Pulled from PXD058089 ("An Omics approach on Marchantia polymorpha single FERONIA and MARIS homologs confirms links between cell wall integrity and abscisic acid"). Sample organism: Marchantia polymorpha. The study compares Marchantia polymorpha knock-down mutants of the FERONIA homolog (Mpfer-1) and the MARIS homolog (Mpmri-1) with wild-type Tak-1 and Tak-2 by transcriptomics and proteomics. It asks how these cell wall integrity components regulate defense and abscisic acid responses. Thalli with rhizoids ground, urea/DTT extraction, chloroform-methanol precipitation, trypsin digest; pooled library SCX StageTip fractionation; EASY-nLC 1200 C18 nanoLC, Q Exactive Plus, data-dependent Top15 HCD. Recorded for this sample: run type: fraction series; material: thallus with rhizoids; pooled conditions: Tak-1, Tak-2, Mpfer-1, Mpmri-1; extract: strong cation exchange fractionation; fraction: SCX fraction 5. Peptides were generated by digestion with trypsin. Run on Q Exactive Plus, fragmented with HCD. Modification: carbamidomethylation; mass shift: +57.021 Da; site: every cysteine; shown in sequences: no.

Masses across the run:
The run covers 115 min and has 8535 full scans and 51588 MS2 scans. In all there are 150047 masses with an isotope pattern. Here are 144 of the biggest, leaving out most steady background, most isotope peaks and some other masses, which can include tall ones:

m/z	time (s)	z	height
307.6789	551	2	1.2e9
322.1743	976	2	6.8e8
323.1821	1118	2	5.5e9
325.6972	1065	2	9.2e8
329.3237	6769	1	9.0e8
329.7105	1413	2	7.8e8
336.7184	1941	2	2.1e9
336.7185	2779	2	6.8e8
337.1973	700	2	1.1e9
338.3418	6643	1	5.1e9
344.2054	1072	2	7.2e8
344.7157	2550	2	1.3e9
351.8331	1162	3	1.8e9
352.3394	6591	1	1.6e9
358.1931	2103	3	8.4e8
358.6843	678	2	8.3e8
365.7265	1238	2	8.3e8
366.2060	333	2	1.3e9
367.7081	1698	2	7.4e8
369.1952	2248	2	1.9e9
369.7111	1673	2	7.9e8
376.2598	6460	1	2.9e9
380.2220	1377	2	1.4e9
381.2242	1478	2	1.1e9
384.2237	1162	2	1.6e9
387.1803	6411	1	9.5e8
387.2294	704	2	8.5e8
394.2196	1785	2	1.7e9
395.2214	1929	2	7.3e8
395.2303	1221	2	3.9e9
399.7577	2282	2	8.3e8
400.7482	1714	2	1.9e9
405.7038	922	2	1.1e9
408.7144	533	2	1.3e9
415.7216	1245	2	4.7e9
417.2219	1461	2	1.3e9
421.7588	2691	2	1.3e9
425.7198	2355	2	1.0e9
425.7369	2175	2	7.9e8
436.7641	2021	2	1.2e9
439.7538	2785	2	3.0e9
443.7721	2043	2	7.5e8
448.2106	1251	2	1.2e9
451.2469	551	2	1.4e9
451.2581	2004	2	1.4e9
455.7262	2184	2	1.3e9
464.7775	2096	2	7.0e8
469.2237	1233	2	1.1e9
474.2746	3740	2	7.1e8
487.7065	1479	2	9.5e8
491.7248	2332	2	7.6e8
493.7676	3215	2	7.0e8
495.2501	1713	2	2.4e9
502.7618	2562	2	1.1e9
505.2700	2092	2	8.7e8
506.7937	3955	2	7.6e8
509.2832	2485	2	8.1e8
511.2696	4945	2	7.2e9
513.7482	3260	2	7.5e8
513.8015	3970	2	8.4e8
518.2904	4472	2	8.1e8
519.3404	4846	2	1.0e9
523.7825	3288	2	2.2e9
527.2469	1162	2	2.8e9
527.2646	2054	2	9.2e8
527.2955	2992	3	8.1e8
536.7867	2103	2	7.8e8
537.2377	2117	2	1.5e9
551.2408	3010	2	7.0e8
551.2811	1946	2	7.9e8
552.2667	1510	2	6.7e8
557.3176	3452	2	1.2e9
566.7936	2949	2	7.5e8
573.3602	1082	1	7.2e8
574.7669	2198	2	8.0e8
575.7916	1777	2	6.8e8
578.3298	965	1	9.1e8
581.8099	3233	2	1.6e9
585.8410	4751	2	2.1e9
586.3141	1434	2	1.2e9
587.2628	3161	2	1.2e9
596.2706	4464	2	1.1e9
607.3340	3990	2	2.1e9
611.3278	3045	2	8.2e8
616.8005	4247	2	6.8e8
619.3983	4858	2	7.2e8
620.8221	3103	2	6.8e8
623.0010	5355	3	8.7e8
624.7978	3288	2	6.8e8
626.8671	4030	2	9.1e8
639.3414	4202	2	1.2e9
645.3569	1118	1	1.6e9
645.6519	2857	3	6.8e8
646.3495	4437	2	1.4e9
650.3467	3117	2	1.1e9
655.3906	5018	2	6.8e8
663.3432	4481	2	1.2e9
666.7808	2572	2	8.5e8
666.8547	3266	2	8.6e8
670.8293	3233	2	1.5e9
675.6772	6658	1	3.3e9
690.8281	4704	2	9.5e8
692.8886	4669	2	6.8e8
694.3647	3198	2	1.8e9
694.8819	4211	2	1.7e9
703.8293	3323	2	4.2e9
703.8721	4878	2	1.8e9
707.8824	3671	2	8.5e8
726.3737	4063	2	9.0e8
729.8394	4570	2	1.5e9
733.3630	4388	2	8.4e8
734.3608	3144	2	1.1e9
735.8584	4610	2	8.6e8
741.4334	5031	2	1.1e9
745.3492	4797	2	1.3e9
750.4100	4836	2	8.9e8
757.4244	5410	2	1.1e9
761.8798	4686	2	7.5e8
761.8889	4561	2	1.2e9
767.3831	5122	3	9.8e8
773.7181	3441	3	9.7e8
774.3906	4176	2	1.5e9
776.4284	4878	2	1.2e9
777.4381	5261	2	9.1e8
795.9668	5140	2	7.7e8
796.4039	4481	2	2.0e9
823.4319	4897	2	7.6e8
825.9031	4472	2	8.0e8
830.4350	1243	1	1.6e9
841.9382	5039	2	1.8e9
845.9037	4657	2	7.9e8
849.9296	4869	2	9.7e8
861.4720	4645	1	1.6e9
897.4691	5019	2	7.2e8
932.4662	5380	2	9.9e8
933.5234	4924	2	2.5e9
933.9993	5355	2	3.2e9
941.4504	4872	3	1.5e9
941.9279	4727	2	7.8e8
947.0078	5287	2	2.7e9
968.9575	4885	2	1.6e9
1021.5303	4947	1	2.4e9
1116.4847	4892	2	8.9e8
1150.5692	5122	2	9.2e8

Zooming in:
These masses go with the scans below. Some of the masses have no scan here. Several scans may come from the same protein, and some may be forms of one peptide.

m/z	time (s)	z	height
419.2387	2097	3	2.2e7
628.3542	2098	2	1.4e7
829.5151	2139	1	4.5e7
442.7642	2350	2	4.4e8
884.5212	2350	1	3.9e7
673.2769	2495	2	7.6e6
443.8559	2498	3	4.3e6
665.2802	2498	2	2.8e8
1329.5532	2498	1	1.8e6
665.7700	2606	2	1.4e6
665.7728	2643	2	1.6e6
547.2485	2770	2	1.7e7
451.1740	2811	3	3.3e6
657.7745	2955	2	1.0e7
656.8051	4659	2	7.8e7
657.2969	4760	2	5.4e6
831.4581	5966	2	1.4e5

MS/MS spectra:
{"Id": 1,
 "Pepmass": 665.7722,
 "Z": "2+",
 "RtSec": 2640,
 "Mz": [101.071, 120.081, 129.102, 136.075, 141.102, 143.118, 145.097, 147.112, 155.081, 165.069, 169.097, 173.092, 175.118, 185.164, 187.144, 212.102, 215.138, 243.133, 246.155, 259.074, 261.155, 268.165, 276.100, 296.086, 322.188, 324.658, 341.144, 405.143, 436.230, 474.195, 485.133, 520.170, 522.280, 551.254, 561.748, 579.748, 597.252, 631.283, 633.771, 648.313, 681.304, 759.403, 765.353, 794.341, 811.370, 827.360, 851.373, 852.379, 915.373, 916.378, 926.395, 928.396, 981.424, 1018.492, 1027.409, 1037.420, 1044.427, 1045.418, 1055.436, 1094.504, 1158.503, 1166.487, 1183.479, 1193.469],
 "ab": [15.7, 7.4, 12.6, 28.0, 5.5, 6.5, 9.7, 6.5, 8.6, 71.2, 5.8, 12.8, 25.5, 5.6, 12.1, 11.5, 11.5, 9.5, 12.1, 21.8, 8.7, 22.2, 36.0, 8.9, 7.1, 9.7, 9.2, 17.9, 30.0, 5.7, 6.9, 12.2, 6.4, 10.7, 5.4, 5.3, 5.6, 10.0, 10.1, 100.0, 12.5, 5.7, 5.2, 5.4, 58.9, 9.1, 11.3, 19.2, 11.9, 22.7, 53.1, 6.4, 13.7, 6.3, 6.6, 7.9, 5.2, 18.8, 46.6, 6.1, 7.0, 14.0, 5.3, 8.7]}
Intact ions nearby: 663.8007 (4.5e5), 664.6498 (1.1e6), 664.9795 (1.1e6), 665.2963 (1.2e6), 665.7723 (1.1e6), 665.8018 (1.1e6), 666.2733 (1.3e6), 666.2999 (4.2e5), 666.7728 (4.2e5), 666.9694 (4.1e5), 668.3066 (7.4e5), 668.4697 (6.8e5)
Match: M(ox)QQ(deam)DYPDNFR - 0.99
Protein: Ferredoxin--NADP reductase, chloroplastic (AXG93_3612s1120, A0A176WBD1)
Matched peaks: y1 175.118; y2 322.188; y3 436.230; y4 551.254; y5 648.313; y5^2+ 324.658; y6 811.370; y7 926.395; y8 1055.436; b2 276.100; b3 405.143; b4 520.170; y5-NH3 631.283; y6-NH3 794.341; y8-H2O 1037.420; y9-NH3 1166.487; b2-CH4SO 212.102; b2-NH3 259.074; b3-CH4SO 341.144; prec-CH4SO^2+ 633.771; int(PDNF) 474.195; Q immonium 101.071; F immonium 120.081; Y immonium 136.075

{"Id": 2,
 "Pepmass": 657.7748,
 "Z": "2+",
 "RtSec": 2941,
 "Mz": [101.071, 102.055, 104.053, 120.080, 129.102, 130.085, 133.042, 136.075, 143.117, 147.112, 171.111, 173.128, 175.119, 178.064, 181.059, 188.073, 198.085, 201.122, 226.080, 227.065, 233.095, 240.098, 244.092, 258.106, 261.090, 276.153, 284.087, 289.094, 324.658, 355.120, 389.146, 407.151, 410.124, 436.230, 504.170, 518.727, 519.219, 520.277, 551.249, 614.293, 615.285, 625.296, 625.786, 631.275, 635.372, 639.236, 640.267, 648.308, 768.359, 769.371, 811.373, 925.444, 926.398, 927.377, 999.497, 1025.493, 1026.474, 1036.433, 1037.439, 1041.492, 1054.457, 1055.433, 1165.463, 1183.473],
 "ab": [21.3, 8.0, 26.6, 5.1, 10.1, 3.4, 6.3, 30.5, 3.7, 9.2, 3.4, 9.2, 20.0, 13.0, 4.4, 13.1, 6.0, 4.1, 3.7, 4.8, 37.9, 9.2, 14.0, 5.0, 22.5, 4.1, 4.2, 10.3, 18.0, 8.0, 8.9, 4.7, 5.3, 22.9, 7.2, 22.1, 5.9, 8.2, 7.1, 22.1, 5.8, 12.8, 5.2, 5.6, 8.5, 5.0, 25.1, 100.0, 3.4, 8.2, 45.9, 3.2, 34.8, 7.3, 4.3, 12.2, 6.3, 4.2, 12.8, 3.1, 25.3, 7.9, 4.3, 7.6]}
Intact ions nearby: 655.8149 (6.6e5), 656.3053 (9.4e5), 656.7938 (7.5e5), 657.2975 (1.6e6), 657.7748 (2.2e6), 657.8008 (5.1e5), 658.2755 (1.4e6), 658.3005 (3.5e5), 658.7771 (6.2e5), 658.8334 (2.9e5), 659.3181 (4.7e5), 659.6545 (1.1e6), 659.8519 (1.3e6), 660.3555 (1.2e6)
Compared with scan 1, this peptide measures about 15.99 Da lighter. Shared peaks include scan 1's y1, y3, y5, y5^2+, y6 and y7. Moved by the same mass: that scan's b3 to 389.146, b4 to 504.170.
Match: MQ(deam)QDYPDNFR - 0.98
Protein: Ferredoxin--NADP reductase, chloroplastic (AXG93_3612s1120, A0A176WBD1)
Matched peaks: y1 175.119; y3 436.230; y5 648.308; y5^2+ 324.658; y6 811.373; y7 926.398; y8 1054.457; b2 261.090; b3 389.146; b4 504.170; y8-NH3 1037.439; y8-H2O^2+ 518.727; y8-NH3^2+ 519.219; a2 233.095; int(QD) 244.092; int(Q(deam)Q) 258.106; Q immonium 101.071; M immonium 104.053; F immonium 120.080; Y immonium 136.075

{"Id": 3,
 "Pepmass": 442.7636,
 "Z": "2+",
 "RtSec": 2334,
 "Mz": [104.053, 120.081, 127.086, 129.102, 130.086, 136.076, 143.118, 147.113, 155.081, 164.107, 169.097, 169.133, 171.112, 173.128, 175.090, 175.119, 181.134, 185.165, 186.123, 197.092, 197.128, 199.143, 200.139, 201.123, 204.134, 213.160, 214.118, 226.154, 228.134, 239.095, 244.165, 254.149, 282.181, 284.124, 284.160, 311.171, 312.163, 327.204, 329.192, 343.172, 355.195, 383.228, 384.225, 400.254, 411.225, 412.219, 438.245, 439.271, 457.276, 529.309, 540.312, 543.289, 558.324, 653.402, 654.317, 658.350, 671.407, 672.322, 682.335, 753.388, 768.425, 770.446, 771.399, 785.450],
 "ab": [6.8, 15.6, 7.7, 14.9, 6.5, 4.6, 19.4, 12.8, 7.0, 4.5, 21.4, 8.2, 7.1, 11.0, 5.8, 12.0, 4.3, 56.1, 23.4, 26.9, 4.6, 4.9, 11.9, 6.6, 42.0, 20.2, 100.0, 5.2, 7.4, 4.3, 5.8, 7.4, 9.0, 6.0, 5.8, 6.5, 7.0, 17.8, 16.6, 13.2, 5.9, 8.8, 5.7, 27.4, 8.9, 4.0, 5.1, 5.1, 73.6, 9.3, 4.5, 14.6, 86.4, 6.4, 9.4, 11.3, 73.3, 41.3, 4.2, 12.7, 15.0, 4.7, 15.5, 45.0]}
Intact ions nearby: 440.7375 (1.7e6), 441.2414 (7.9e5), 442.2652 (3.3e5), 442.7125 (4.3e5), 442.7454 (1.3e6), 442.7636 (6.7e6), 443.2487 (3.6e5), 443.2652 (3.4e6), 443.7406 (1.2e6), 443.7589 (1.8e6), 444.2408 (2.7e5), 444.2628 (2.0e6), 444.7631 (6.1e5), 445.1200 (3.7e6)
Match: VNLTGPVGK - 0.99
Protein: Ferredoxin--NADP reductase, chloroplastic (AXG93_3612s1120, A0A176WBD1)
Matched peaks: y1 147.113; y2 204.134; y4 400.254; y5 457.276; y6 558.324; y7 671.407; y8 785.450; b2 214.118; b3 327.204; y1-H2O 129.102; y1-NH3 130.086; y4-NH3 383.228; y6-H2O 540.312; y7-H2O 653.402; y8-NH3 768.425; y8-H2O^2+ 384.225; b2-NH3 197.092; b4-NH3 411.225; a2 186.123; int(GP-CO) 127.086; int(GP) 155.081; int(PV-CO) 169.133; int(PV) 197.128; int(NL-CO) 200.139; int(NL) 228.134; int(GPV) 254.149; int(GPVG) 311.171; int(TGPV) 355.195

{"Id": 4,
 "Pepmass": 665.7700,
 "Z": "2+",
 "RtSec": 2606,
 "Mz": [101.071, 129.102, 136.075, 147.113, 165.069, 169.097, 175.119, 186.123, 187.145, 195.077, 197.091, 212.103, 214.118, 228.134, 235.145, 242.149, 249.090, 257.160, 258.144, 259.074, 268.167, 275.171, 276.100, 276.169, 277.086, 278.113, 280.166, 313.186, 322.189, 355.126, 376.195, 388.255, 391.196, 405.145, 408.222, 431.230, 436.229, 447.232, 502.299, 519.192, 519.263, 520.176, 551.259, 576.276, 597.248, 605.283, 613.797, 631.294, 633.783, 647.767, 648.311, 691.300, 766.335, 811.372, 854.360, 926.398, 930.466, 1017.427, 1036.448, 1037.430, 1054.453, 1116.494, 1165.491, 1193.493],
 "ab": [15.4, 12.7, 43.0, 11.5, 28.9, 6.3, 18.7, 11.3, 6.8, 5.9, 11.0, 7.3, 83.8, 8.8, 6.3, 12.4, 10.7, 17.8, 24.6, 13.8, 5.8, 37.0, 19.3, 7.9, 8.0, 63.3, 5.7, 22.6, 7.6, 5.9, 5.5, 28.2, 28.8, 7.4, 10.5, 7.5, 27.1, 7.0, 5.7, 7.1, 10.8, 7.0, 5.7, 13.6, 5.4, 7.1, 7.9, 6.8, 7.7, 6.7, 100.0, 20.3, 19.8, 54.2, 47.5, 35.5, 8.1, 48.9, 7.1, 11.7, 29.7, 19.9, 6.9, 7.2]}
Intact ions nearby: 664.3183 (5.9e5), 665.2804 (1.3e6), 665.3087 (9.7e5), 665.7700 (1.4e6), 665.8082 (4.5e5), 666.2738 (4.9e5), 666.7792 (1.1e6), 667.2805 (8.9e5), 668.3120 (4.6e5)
The same precursor as scan 1. A modification may sit on another residue here, which would move the fragments between the two sites. The peaks in common include scan 1's b4, y1, y2, y3, y4, y5, y6 and y7.
Match: M(ox)Q(deam)QDYPDNFR - 0.98
Protein: Ferredoxin--NADP reductase, chloroplastic (AXG93_3612s1120, A0A176WBD1)
Matched peaks: y1 175.119; y2 322.189; y3 436.229; y4 551.259; y5 648.311; y6 811.372; y7 926.398; y8 1054.453; b2 277.086; b3 405.145; b4 520.176; y5-NH3 631.294; y8-H2O 1036.448; y8-NH3 1037.430; y9-H2O 1165.491; b2-H2O 259.074; a2 249.090; Q immonium 101.071; Y immonium 136.075

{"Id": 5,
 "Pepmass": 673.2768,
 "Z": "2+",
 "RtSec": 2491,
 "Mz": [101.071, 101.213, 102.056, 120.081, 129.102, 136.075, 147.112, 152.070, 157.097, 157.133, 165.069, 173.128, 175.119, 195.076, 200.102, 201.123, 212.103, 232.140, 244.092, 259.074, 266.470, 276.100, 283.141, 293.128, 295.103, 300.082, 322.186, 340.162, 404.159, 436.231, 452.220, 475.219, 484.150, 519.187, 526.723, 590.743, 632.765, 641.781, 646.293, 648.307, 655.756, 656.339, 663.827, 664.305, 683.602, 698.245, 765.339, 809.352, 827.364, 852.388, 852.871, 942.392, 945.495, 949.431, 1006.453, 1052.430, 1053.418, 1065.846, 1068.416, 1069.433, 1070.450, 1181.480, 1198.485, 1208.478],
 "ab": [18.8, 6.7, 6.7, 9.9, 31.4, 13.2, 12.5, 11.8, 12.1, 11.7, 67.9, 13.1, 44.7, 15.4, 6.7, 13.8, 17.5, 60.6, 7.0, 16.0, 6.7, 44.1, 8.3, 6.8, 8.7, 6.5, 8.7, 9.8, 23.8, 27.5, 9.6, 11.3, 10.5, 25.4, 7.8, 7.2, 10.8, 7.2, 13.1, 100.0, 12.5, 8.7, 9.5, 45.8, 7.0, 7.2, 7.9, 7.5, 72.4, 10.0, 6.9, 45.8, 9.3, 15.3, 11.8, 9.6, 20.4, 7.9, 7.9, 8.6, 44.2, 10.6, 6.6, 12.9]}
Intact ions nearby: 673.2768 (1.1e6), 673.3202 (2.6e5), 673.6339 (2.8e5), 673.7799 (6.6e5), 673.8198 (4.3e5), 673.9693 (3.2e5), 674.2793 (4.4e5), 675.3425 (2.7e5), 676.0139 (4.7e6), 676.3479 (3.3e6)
Against scan 1, this peptide measures about 15.01 Da heavier. The peaks in common include scan 1's b2, y1, y2 and y3. Shifted by that mass: scan 1's y8 to 1070.450.
Match: M(ox)QQDYP(ox)DNFR - 0.70 / something unlisted - 0.30
Protein: Ferredoxin--NADP reductase, chloroplastic (AXG93_3612s1120, A0A176WBD1), if the peptide is right
Matched peaks: y1 175.119; y2 322.186; y3 436.231; y5 664.305; y6 827.364; y7 942.392; y8 1070.450; b2 276.100; b3 404.159; b4 519.187; y5-H2O 646.293; y6-H2O 809.352; y8-NH3 1053.418; y8-H2O^2+ 526.723; y9-NH3 1181.480; b2-CH4SO 212.103; b2-NH3 259.074; b3-CH4SO 340.162; int(QD) 244.092; Q immonium 101.071; F immonium 120.081; Y immonium 136.075

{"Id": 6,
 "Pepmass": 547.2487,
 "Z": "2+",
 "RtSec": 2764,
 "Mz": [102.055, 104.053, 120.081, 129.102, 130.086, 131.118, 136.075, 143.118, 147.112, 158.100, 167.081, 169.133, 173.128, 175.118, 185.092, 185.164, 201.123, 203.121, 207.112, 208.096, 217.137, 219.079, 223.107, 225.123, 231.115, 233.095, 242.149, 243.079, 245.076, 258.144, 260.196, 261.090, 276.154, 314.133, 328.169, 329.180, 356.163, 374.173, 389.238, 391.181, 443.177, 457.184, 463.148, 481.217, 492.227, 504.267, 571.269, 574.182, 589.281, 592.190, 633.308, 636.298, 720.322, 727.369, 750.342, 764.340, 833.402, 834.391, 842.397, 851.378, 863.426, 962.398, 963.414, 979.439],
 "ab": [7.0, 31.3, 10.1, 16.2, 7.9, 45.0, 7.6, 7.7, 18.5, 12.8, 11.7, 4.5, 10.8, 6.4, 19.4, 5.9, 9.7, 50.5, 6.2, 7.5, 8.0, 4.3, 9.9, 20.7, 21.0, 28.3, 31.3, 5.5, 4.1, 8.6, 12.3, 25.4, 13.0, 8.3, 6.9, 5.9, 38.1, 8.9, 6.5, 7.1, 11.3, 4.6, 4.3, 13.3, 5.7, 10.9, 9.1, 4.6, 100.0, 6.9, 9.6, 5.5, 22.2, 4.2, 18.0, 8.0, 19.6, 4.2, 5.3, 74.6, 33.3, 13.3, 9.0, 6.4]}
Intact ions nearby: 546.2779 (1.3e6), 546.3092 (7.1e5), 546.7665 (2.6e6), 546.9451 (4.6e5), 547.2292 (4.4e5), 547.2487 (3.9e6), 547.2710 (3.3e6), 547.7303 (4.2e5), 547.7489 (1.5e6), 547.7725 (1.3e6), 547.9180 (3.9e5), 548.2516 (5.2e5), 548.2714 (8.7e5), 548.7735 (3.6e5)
Match: EMLMPTDEK - 0.99
Protein: Ferredoxin--NADP reductase, chloroplastic (AXG93_3612s1120, A0A176WBD1)
Matched peaks: y1 147.112; y2 276.154; y3 391.181; y4 492.227; y5 589.281; y6 720.322; y7 833.402; b2 261.090; b3 374.173; y1-H2O 129.102; y1-NH3 130.086; y2-H2O 258.144; y5-H2O 571.269; b2-H2O 243.079; b3-H2O 356.163; a1 102.055; a2 233.095; int(PTD) 314.133; int(PTDE) 443.177; M immonium 104.053

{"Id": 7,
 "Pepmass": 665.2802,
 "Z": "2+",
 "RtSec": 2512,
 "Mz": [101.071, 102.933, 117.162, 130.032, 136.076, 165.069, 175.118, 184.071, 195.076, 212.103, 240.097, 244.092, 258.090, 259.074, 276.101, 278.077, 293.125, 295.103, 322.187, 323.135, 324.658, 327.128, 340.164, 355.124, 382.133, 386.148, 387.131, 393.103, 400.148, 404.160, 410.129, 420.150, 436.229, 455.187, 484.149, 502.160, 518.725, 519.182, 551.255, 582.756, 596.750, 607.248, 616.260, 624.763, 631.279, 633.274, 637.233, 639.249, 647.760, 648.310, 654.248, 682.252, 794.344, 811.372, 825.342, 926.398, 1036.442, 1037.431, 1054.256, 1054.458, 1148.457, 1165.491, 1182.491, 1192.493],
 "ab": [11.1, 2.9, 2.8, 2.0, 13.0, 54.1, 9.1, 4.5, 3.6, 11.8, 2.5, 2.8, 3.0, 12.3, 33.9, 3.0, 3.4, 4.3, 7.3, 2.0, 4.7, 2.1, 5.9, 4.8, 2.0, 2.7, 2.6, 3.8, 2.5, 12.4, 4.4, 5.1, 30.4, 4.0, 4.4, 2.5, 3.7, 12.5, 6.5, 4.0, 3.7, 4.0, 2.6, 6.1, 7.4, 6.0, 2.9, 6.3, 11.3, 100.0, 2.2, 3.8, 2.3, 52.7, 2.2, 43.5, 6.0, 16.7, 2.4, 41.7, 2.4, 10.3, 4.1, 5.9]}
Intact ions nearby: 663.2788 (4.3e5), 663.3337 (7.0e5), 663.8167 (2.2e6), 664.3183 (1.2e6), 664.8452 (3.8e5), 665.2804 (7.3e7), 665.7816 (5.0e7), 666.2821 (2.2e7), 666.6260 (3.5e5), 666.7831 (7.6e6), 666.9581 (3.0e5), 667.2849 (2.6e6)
Compared with scan 4, the neutral mass is about 0.98 Da lighter. The peaks in common include that scan's y1, y2, y3, y4, y5, y6, y7 and y8. Shifted by that mass: scan 4's b2 to 276.101, b3 to 404.160.
Match: M(ox)QQDYPDNFR - 0.99
Protein: Ferredoxin--NADP reductase, chloroplastic (AXG93_3612s1120, A0A176WBD1)
Matched peaks: y1 175.118; y2 322.187; y3 436.229; y4 551.255; y5 648.310; y5^2+ 324.658; y6 811.372; y7 926.398; y8 1054.458; b2 276.101; b3 404.160; b4 519.182; b5 682.252; y5-NH3 631.279; y6-NH3 794.344; y7-NH3^2+ 455.187; y8-H2O 1036.442; y8-NH3 1037.431; y8-H2O^2+ 518.725; y9-NH3 1165.491; y9-H2O^2+ 582.756; b2-CH4SO 212.103; b2-H2O 258.090; b2-NH3 259.074; b3-CH4SO 340.164; b3-H2O 386.148; b3-NH3 387.131; b4-NH3 502.160; int(QD) 244.092; int(PDN) 327.128; Q immonium 101.071; Y immonium 136.076

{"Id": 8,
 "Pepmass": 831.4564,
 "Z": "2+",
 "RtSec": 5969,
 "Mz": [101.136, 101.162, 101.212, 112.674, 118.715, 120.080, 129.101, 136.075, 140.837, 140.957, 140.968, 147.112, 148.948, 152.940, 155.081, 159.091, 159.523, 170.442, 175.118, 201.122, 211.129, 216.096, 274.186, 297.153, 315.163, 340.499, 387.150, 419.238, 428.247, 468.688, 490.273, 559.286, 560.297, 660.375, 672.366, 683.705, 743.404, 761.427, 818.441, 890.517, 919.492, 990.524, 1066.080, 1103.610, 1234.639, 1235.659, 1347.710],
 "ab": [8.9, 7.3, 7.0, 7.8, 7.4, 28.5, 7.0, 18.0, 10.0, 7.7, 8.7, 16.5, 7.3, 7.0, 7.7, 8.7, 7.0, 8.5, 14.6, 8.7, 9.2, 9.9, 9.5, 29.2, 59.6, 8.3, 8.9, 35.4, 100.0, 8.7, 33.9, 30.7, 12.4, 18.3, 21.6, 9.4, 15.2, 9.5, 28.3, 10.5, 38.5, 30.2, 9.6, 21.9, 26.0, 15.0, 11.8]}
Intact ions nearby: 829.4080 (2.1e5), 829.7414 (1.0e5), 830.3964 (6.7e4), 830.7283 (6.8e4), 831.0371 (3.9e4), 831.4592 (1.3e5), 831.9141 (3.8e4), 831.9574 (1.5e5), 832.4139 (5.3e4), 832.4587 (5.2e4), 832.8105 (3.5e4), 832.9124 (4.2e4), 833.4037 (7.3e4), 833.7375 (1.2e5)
Match: (carb)-ATVIMLATGTGIAPFR - 0.90
Protein: Ferredoxin--NADP reductase, chloroplastic (AXG93_3612s1120, A0A176WBD1)
Matched peaks: y1 175.118; y3 419.238; y4 490.273; y6 660.375; y7 761.427; y8 818.441; y9 919.492; y10 990.524; y11 1103.610; y12 1234.639; b2 216.096; b3 315.163; b4 428.247; b5 559.286; b6 672.366; b7 743.404; b3-H2O 297.153; int(TV) 201.122; F immonium 120.080

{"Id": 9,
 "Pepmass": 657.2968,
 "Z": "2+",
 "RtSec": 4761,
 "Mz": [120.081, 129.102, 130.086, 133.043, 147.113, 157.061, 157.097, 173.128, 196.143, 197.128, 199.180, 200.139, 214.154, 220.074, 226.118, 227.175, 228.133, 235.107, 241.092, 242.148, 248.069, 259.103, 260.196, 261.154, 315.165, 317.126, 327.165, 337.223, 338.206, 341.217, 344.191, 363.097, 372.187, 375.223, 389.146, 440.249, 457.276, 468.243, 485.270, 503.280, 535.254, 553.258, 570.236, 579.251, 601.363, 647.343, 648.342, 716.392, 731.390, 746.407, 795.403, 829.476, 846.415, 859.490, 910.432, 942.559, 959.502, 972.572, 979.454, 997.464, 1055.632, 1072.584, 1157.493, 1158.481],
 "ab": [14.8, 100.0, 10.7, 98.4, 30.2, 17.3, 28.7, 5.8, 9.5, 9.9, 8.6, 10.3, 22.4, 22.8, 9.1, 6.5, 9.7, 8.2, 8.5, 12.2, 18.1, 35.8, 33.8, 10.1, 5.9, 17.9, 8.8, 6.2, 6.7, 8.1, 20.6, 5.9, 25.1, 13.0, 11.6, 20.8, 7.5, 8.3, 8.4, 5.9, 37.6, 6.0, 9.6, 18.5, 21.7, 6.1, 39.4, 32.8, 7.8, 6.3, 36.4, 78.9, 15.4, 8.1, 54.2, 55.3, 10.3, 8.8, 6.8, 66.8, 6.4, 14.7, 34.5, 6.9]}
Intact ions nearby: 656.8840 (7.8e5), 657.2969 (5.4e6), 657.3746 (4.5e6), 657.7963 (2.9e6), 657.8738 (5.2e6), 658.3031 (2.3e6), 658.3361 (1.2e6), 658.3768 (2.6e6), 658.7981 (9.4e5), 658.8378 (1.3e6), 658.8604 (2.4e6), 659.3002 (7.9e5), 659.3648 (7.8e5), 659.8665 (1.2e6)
Match: GVCSN(deam)FLCDLK - 0.99
Protein: Ferredoxin--NADP reductase, chloroplastic (AXG93_3612s1120, A0A176WBD1)
Matched peaks: y1 147.113; y2 260.196; y3 375.223; y4 535.254; y5 648.342; y6 795.403; y7 910.432; y8 997.464; y9 1157.493; y9^2+ 579.251; b2 157.097; b3 317.126; y1-NH3 130.086; y8-H2O 979.454; a2 129.102; int(CS-CO) 220.074; int(CS) 248.069; int(CSN(deam)) 363.097; int(LCD) 389.146; F immonium 120.081; C(cam) immonium 133.043

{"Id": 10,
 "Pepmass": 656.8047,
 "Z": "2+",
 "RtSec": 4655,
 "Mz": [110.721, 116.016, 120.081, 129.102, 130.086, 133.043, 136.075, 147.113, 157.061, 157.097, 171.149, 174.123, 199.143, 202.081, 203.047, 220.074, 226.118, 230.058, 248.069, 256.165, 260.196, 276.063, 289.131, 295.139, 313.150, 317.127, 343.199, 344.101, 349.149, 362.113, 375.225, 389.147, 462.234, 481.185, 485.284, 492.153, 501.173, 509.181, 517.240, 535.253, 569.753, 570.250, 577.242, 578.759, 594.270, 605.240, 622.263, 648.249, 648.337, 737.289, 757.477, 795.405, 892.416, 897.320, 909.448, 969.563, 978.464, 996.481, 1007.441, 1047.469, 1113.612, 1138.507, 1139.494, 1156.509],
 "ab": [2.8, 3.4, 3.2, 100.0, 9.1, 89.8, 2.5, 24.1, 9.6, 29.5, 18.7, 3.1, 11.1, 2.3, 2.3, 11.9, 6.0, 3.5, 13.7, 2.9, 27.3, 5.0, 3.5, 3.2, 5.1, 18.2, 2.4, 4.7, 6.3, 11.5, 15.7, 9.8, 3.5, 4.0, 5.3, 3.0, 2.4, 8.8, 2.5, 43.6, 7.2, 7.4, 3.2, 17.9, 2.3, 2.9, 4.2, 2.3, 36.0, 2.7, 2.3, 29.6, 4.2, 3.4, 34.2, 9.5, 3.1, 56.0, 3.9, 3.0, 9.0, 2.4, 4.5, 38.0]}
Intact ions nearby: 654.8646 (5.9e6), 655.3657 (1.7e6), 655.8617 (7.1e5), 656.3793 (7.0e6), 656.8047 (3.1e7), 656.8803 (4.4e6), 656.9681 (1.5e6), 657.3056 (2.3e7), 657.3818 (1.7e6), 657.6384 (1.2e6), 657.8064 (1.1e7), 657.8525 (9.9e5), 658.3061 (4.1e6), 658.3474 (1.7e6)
Compared with scan 9, the neutral mass is about 0.98 Da lighter. Shared peaks include scan 9's b2, b3, y1, y2, y3, y4, y5 and y6. Shifted by that mass, divided by the ion's charge: that scan's y7 to 909.448, y8 to 996.481, y9 to 1156.509, y9^2+ to 578.759.
Match: GVCSNFLCDLK - 0.99
Protein: Ferredoxin--NADP reductase, chloroplastic (AXG93_3612s1120, A0A176WBD1)
Matched peaks: y1 147.113; y2 260.196; y3 375.225; y4 535.253; y5 648.337; y6 795.405; y7 909.448; y8 996.481; y9 1156.509; y9^2+ 578.759; b2 157.097; b3 317.127; y1-NH3 130.086; y4-H2O 517.240; y7-NH3 892.416; y8-H2O 978.464; y9-H2O 1138.507; y9-NH3 1139.494; y9-H2O^2+ 569.753; y9-NH3^2+ 570.250; b5-NH3 501.173; b6-NH3 648.249; a2 129.102; a3 289.131; int(SN) 202.081; int(CS-CO) 220.074; int(CS-H2O) 230.058; int(CS) 248.069; int(CD) 276.063; int(CSN-H2O) 344.101; int(SNF) 349.149; int(CSN) 362.113; int(LCD) 389.147; int(SNFL) 462.234; int(CSNF) 509.181; F immonium 120.081; C(cam) immonium 133.043
Likely interfering peptide: VVGSPDLDVALVK [z=2] - b2 199.143; b3 256.165; b4 343.199; y7 757.477; y9 969.563; y11 1113.612

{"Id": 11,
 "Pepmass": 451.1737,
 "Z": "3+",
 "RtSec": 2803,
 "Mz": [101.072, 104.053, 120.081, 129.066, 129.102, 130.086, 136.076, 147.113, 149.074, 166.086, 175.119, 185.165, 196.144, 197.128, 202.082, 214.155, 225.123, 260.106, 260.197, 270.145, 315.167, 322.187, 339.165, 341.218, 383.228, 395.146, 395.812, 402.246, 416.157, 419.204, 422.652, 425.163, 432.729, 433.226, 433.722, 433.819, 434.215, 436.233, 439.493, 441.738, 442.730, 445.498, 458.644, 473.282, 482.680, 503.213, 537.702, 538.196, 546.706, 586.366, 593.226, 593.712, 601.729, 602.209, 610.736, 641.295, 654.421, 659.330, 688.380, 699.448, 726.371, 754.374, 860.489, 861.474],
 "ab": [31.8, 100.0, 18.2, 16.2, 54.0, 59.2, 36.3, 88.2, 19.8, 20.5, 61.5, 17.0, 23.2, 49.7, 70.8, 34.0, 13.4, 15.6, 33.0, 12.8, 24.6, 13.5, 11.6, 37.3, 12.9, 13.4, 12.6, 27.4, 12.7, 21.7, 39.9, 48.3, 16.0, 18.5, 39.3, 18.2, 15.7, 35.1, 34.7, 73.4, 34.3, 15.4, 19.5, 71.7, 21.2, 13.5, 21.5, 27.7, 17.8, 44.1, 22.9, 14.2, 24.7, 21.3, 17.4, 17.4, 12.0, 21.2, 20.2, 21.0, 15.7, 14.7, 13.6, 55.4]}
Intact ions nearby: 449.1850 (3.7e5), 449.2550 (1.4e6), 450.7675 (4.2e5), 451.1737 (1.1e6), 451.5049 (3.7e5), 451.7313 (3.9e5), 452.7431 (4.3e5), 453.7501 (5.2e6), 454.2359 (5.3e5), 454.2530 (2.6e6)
Relative to scan 7, this peptide measures about 21.95 Da heavier. Shared peaks include scan 7's y1, y2 and y3.
Match: MQQDYPDNFR + a calcium ion in place of two protons (+37.947 Da) (site open) - 0.90
Protein: Ferredoxin--NADP reductase, chloroplastic (AXG93_3612s1120, A0A176WBD1)
Matched peaks: y1 175.119; y2 322.187; y3 436.233; y7^2+ 482.680; y8^2+ 546.706; y9^2+ 610.736; b2 260.106; y3-NH3 419.204; y8-H2O^2+ 537.702; y8-NH3^2+ 538.196; y9-H2O^2+ 601.729; prec-NH3^3+ 445.498; Q immonium 101.072; M immonium 104.053; F immonium 120.081; Y immonium 136.076

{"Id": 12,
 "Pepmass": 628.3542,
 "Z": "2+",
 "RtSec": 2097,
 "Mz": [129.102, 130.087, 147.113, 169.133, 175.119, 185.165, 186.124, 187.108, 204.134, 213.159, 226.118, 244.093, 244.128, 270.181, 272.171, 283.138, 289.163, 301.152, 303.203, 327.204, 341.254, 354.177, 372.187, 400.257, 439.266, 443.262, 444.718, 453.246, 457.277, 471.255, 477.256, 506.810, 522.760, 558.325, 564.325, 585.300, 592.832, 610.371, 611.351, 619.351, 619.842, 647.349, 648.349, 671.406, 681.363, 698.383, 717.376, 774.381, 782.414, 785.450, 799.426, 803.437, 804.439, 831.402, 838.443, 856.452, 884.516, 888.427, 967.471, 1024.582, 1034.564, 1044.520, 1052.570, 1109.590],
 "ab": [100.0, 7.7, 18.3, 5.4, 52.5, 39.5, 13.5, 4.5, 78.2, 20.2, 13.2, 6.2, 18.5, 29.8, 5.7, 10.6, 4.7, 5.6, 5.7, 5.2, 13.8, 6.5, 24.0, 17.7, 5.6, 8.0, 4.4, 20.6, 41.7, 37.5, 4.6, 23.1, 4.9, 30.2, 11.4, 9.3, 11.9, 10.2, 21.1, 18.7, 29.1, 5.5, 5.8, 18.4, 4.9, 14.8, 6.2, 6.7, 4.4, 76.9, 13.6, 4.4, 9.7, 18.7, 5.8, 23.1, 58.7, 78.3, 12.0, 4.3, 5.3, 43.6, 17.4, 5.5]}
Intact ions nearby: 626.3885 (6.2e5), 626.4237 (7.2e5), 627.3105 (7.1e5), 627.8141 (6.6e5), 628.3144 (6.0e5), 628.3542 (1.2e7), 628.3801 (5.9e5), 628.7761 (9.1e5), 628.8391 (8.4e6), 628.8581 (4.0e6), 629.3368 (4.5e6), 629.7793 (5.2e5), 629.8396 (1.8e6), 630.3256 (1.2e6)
Compared with scan 3, the neutral mass is about 371.18 Da heavier. Shared peaks include that scan's y1, y2, y4, y5, y6, y7 and y8. Shifted by that mass: scan 3's b2 to 585.300 (b6 here), b3 to 698.383 (b7 here).
Match: AGDKVNLTGPVGK - 0.99
Protein: Ferredoxin--NADP reductase, chloroplastic (AXG93_3612s1120, A0A176WBD1)
Matched peaks: y1 147.113; y2 204.134; y3 303.203; y4 400.257; y5 457.277; y6 558.325; y7 671.406; y8 785.450; y9 884.516; y10^2+ 506.810; y11^2+ 564.325; y12^2+ 592.832; b3 244.093; b4 372.187; b5 471.255; b6 585.300; b7 698.383; b8 799.426; b9 856.452; b10^2+ 477.256; b11 1052.570; b12 1109.590; y1-H2O 129.102; y1-NH3 130.087; y2-H2O 186.124; y2-NH3 187.108; y7-H2O^2+ 327.204; b4-H2O 354.177; b5-H2O 453.246; b7-NH3 681.363; b8-NH3 782.414; b9-H2O 838.443; b11-H2O 1034.564; a5 443.262; a11 1024.582; prec-H2O^2+ 619.351; prec-NH3^2+ 619.842; int(DK) 244.128; int(GDK) 301.152
Likely interfering peptide: VIGVGGGGSNAVNR [z=2] - y1 175.119; b2 213.159; b3 270.181; y2 289.163; y8 774.381; y9 831.402; y10 888.427; y12 1044.520

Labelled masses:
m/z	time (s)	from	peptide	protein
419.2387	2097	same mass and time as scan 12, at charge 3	AGDKVNLTGPVGK	Ferredoxin--NADP reductase, chloroplastic (A0A176WBD1)
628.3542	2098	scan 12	AGDKVNLTGPVGK	Ferredoxin--NADP reductase, chloroplastic (A0A176WBD1)
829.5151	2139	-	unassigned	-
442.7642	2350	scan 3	VNLTGPVGK	Ferredoxin--NADP reductase, chloroplastic (A0A176WBD1)
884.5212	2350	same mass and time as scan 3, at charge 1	VNLTGPVGK	Ferredoxin--NADP reductase, chloroplastic (A0A176WBD1)
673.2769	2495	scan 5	M(ox)QQDYP(ox)DNFR (uncertain)	Ferredoxin--NADP reductase, chloroplastic (A0A176WBD1), if the peptide is right
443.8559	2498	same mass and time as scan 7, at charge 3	M(ox)QQDYPDNFR	Ferredoxin--NADP reductase, chloroplastic (A0A176WBD1)
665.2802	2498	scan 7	M(ox)QQDYPDNFR	Ferredoxin--NADP reductase, chloroplastic (A0A176WBD1)
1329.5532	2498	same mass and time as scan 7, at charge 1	M(ox)QQDYPDNFR	Ferredoxin--NADP reductase, chloroplastic (A0A176WBD1)
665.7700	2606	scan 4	M(ox)Q(deam)QDYPDNFR	Ferredoxin--NADP reductase, chloroplastic (A0A176WBD1)
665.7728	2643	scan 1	M(ox)QQ(deam)DYPDNFR	Ferredoxin--NADP reductase, chloroplastic (A0A176WBD1)
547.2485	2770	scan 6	EMLMPTDEK	Ferredoxin--NADP reductase, chloroplastic (A0A176WBD1)
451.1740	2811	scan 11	MQQDYPDNFR with a calcium ion in place of two protons (+37.947 Da); the site is not settled	Ferredoxin--NADP reductase, chloroplastic (A0A176WBD1)
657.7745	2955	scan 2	MQ(deam)QDYPDNFR	Ferredoxin--NADP reductase, chloroplastic (A0A176WBD1)
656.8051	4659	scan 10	GVCSNFLCDLK	Ferredoxin--NADP reductase, chloroplastic (A0A176WBD1)
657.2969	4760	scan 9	GVCSN(deam)FLCDLK	Ferredoxin--NADP reductase, chloroplastic (A0A176WBD1)
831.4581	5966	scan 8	(carb)-ATVIMLATGTGIAPFR	Ferredoxin--NADP reductase, chloroplastic (A0A176WBD1)

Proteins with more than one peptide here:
- Scans 1, 2, 3, 4, 6, 7, 8, 9, 10, 11 and 12: 6 peptides of Ferredoxin--NADP reductase, chloroplastic (AXG93_3612s1120, A0A176WBD1). These scans cover residues 189-237 and 278-287 of its 373 residues. Scan 5 may belong here too.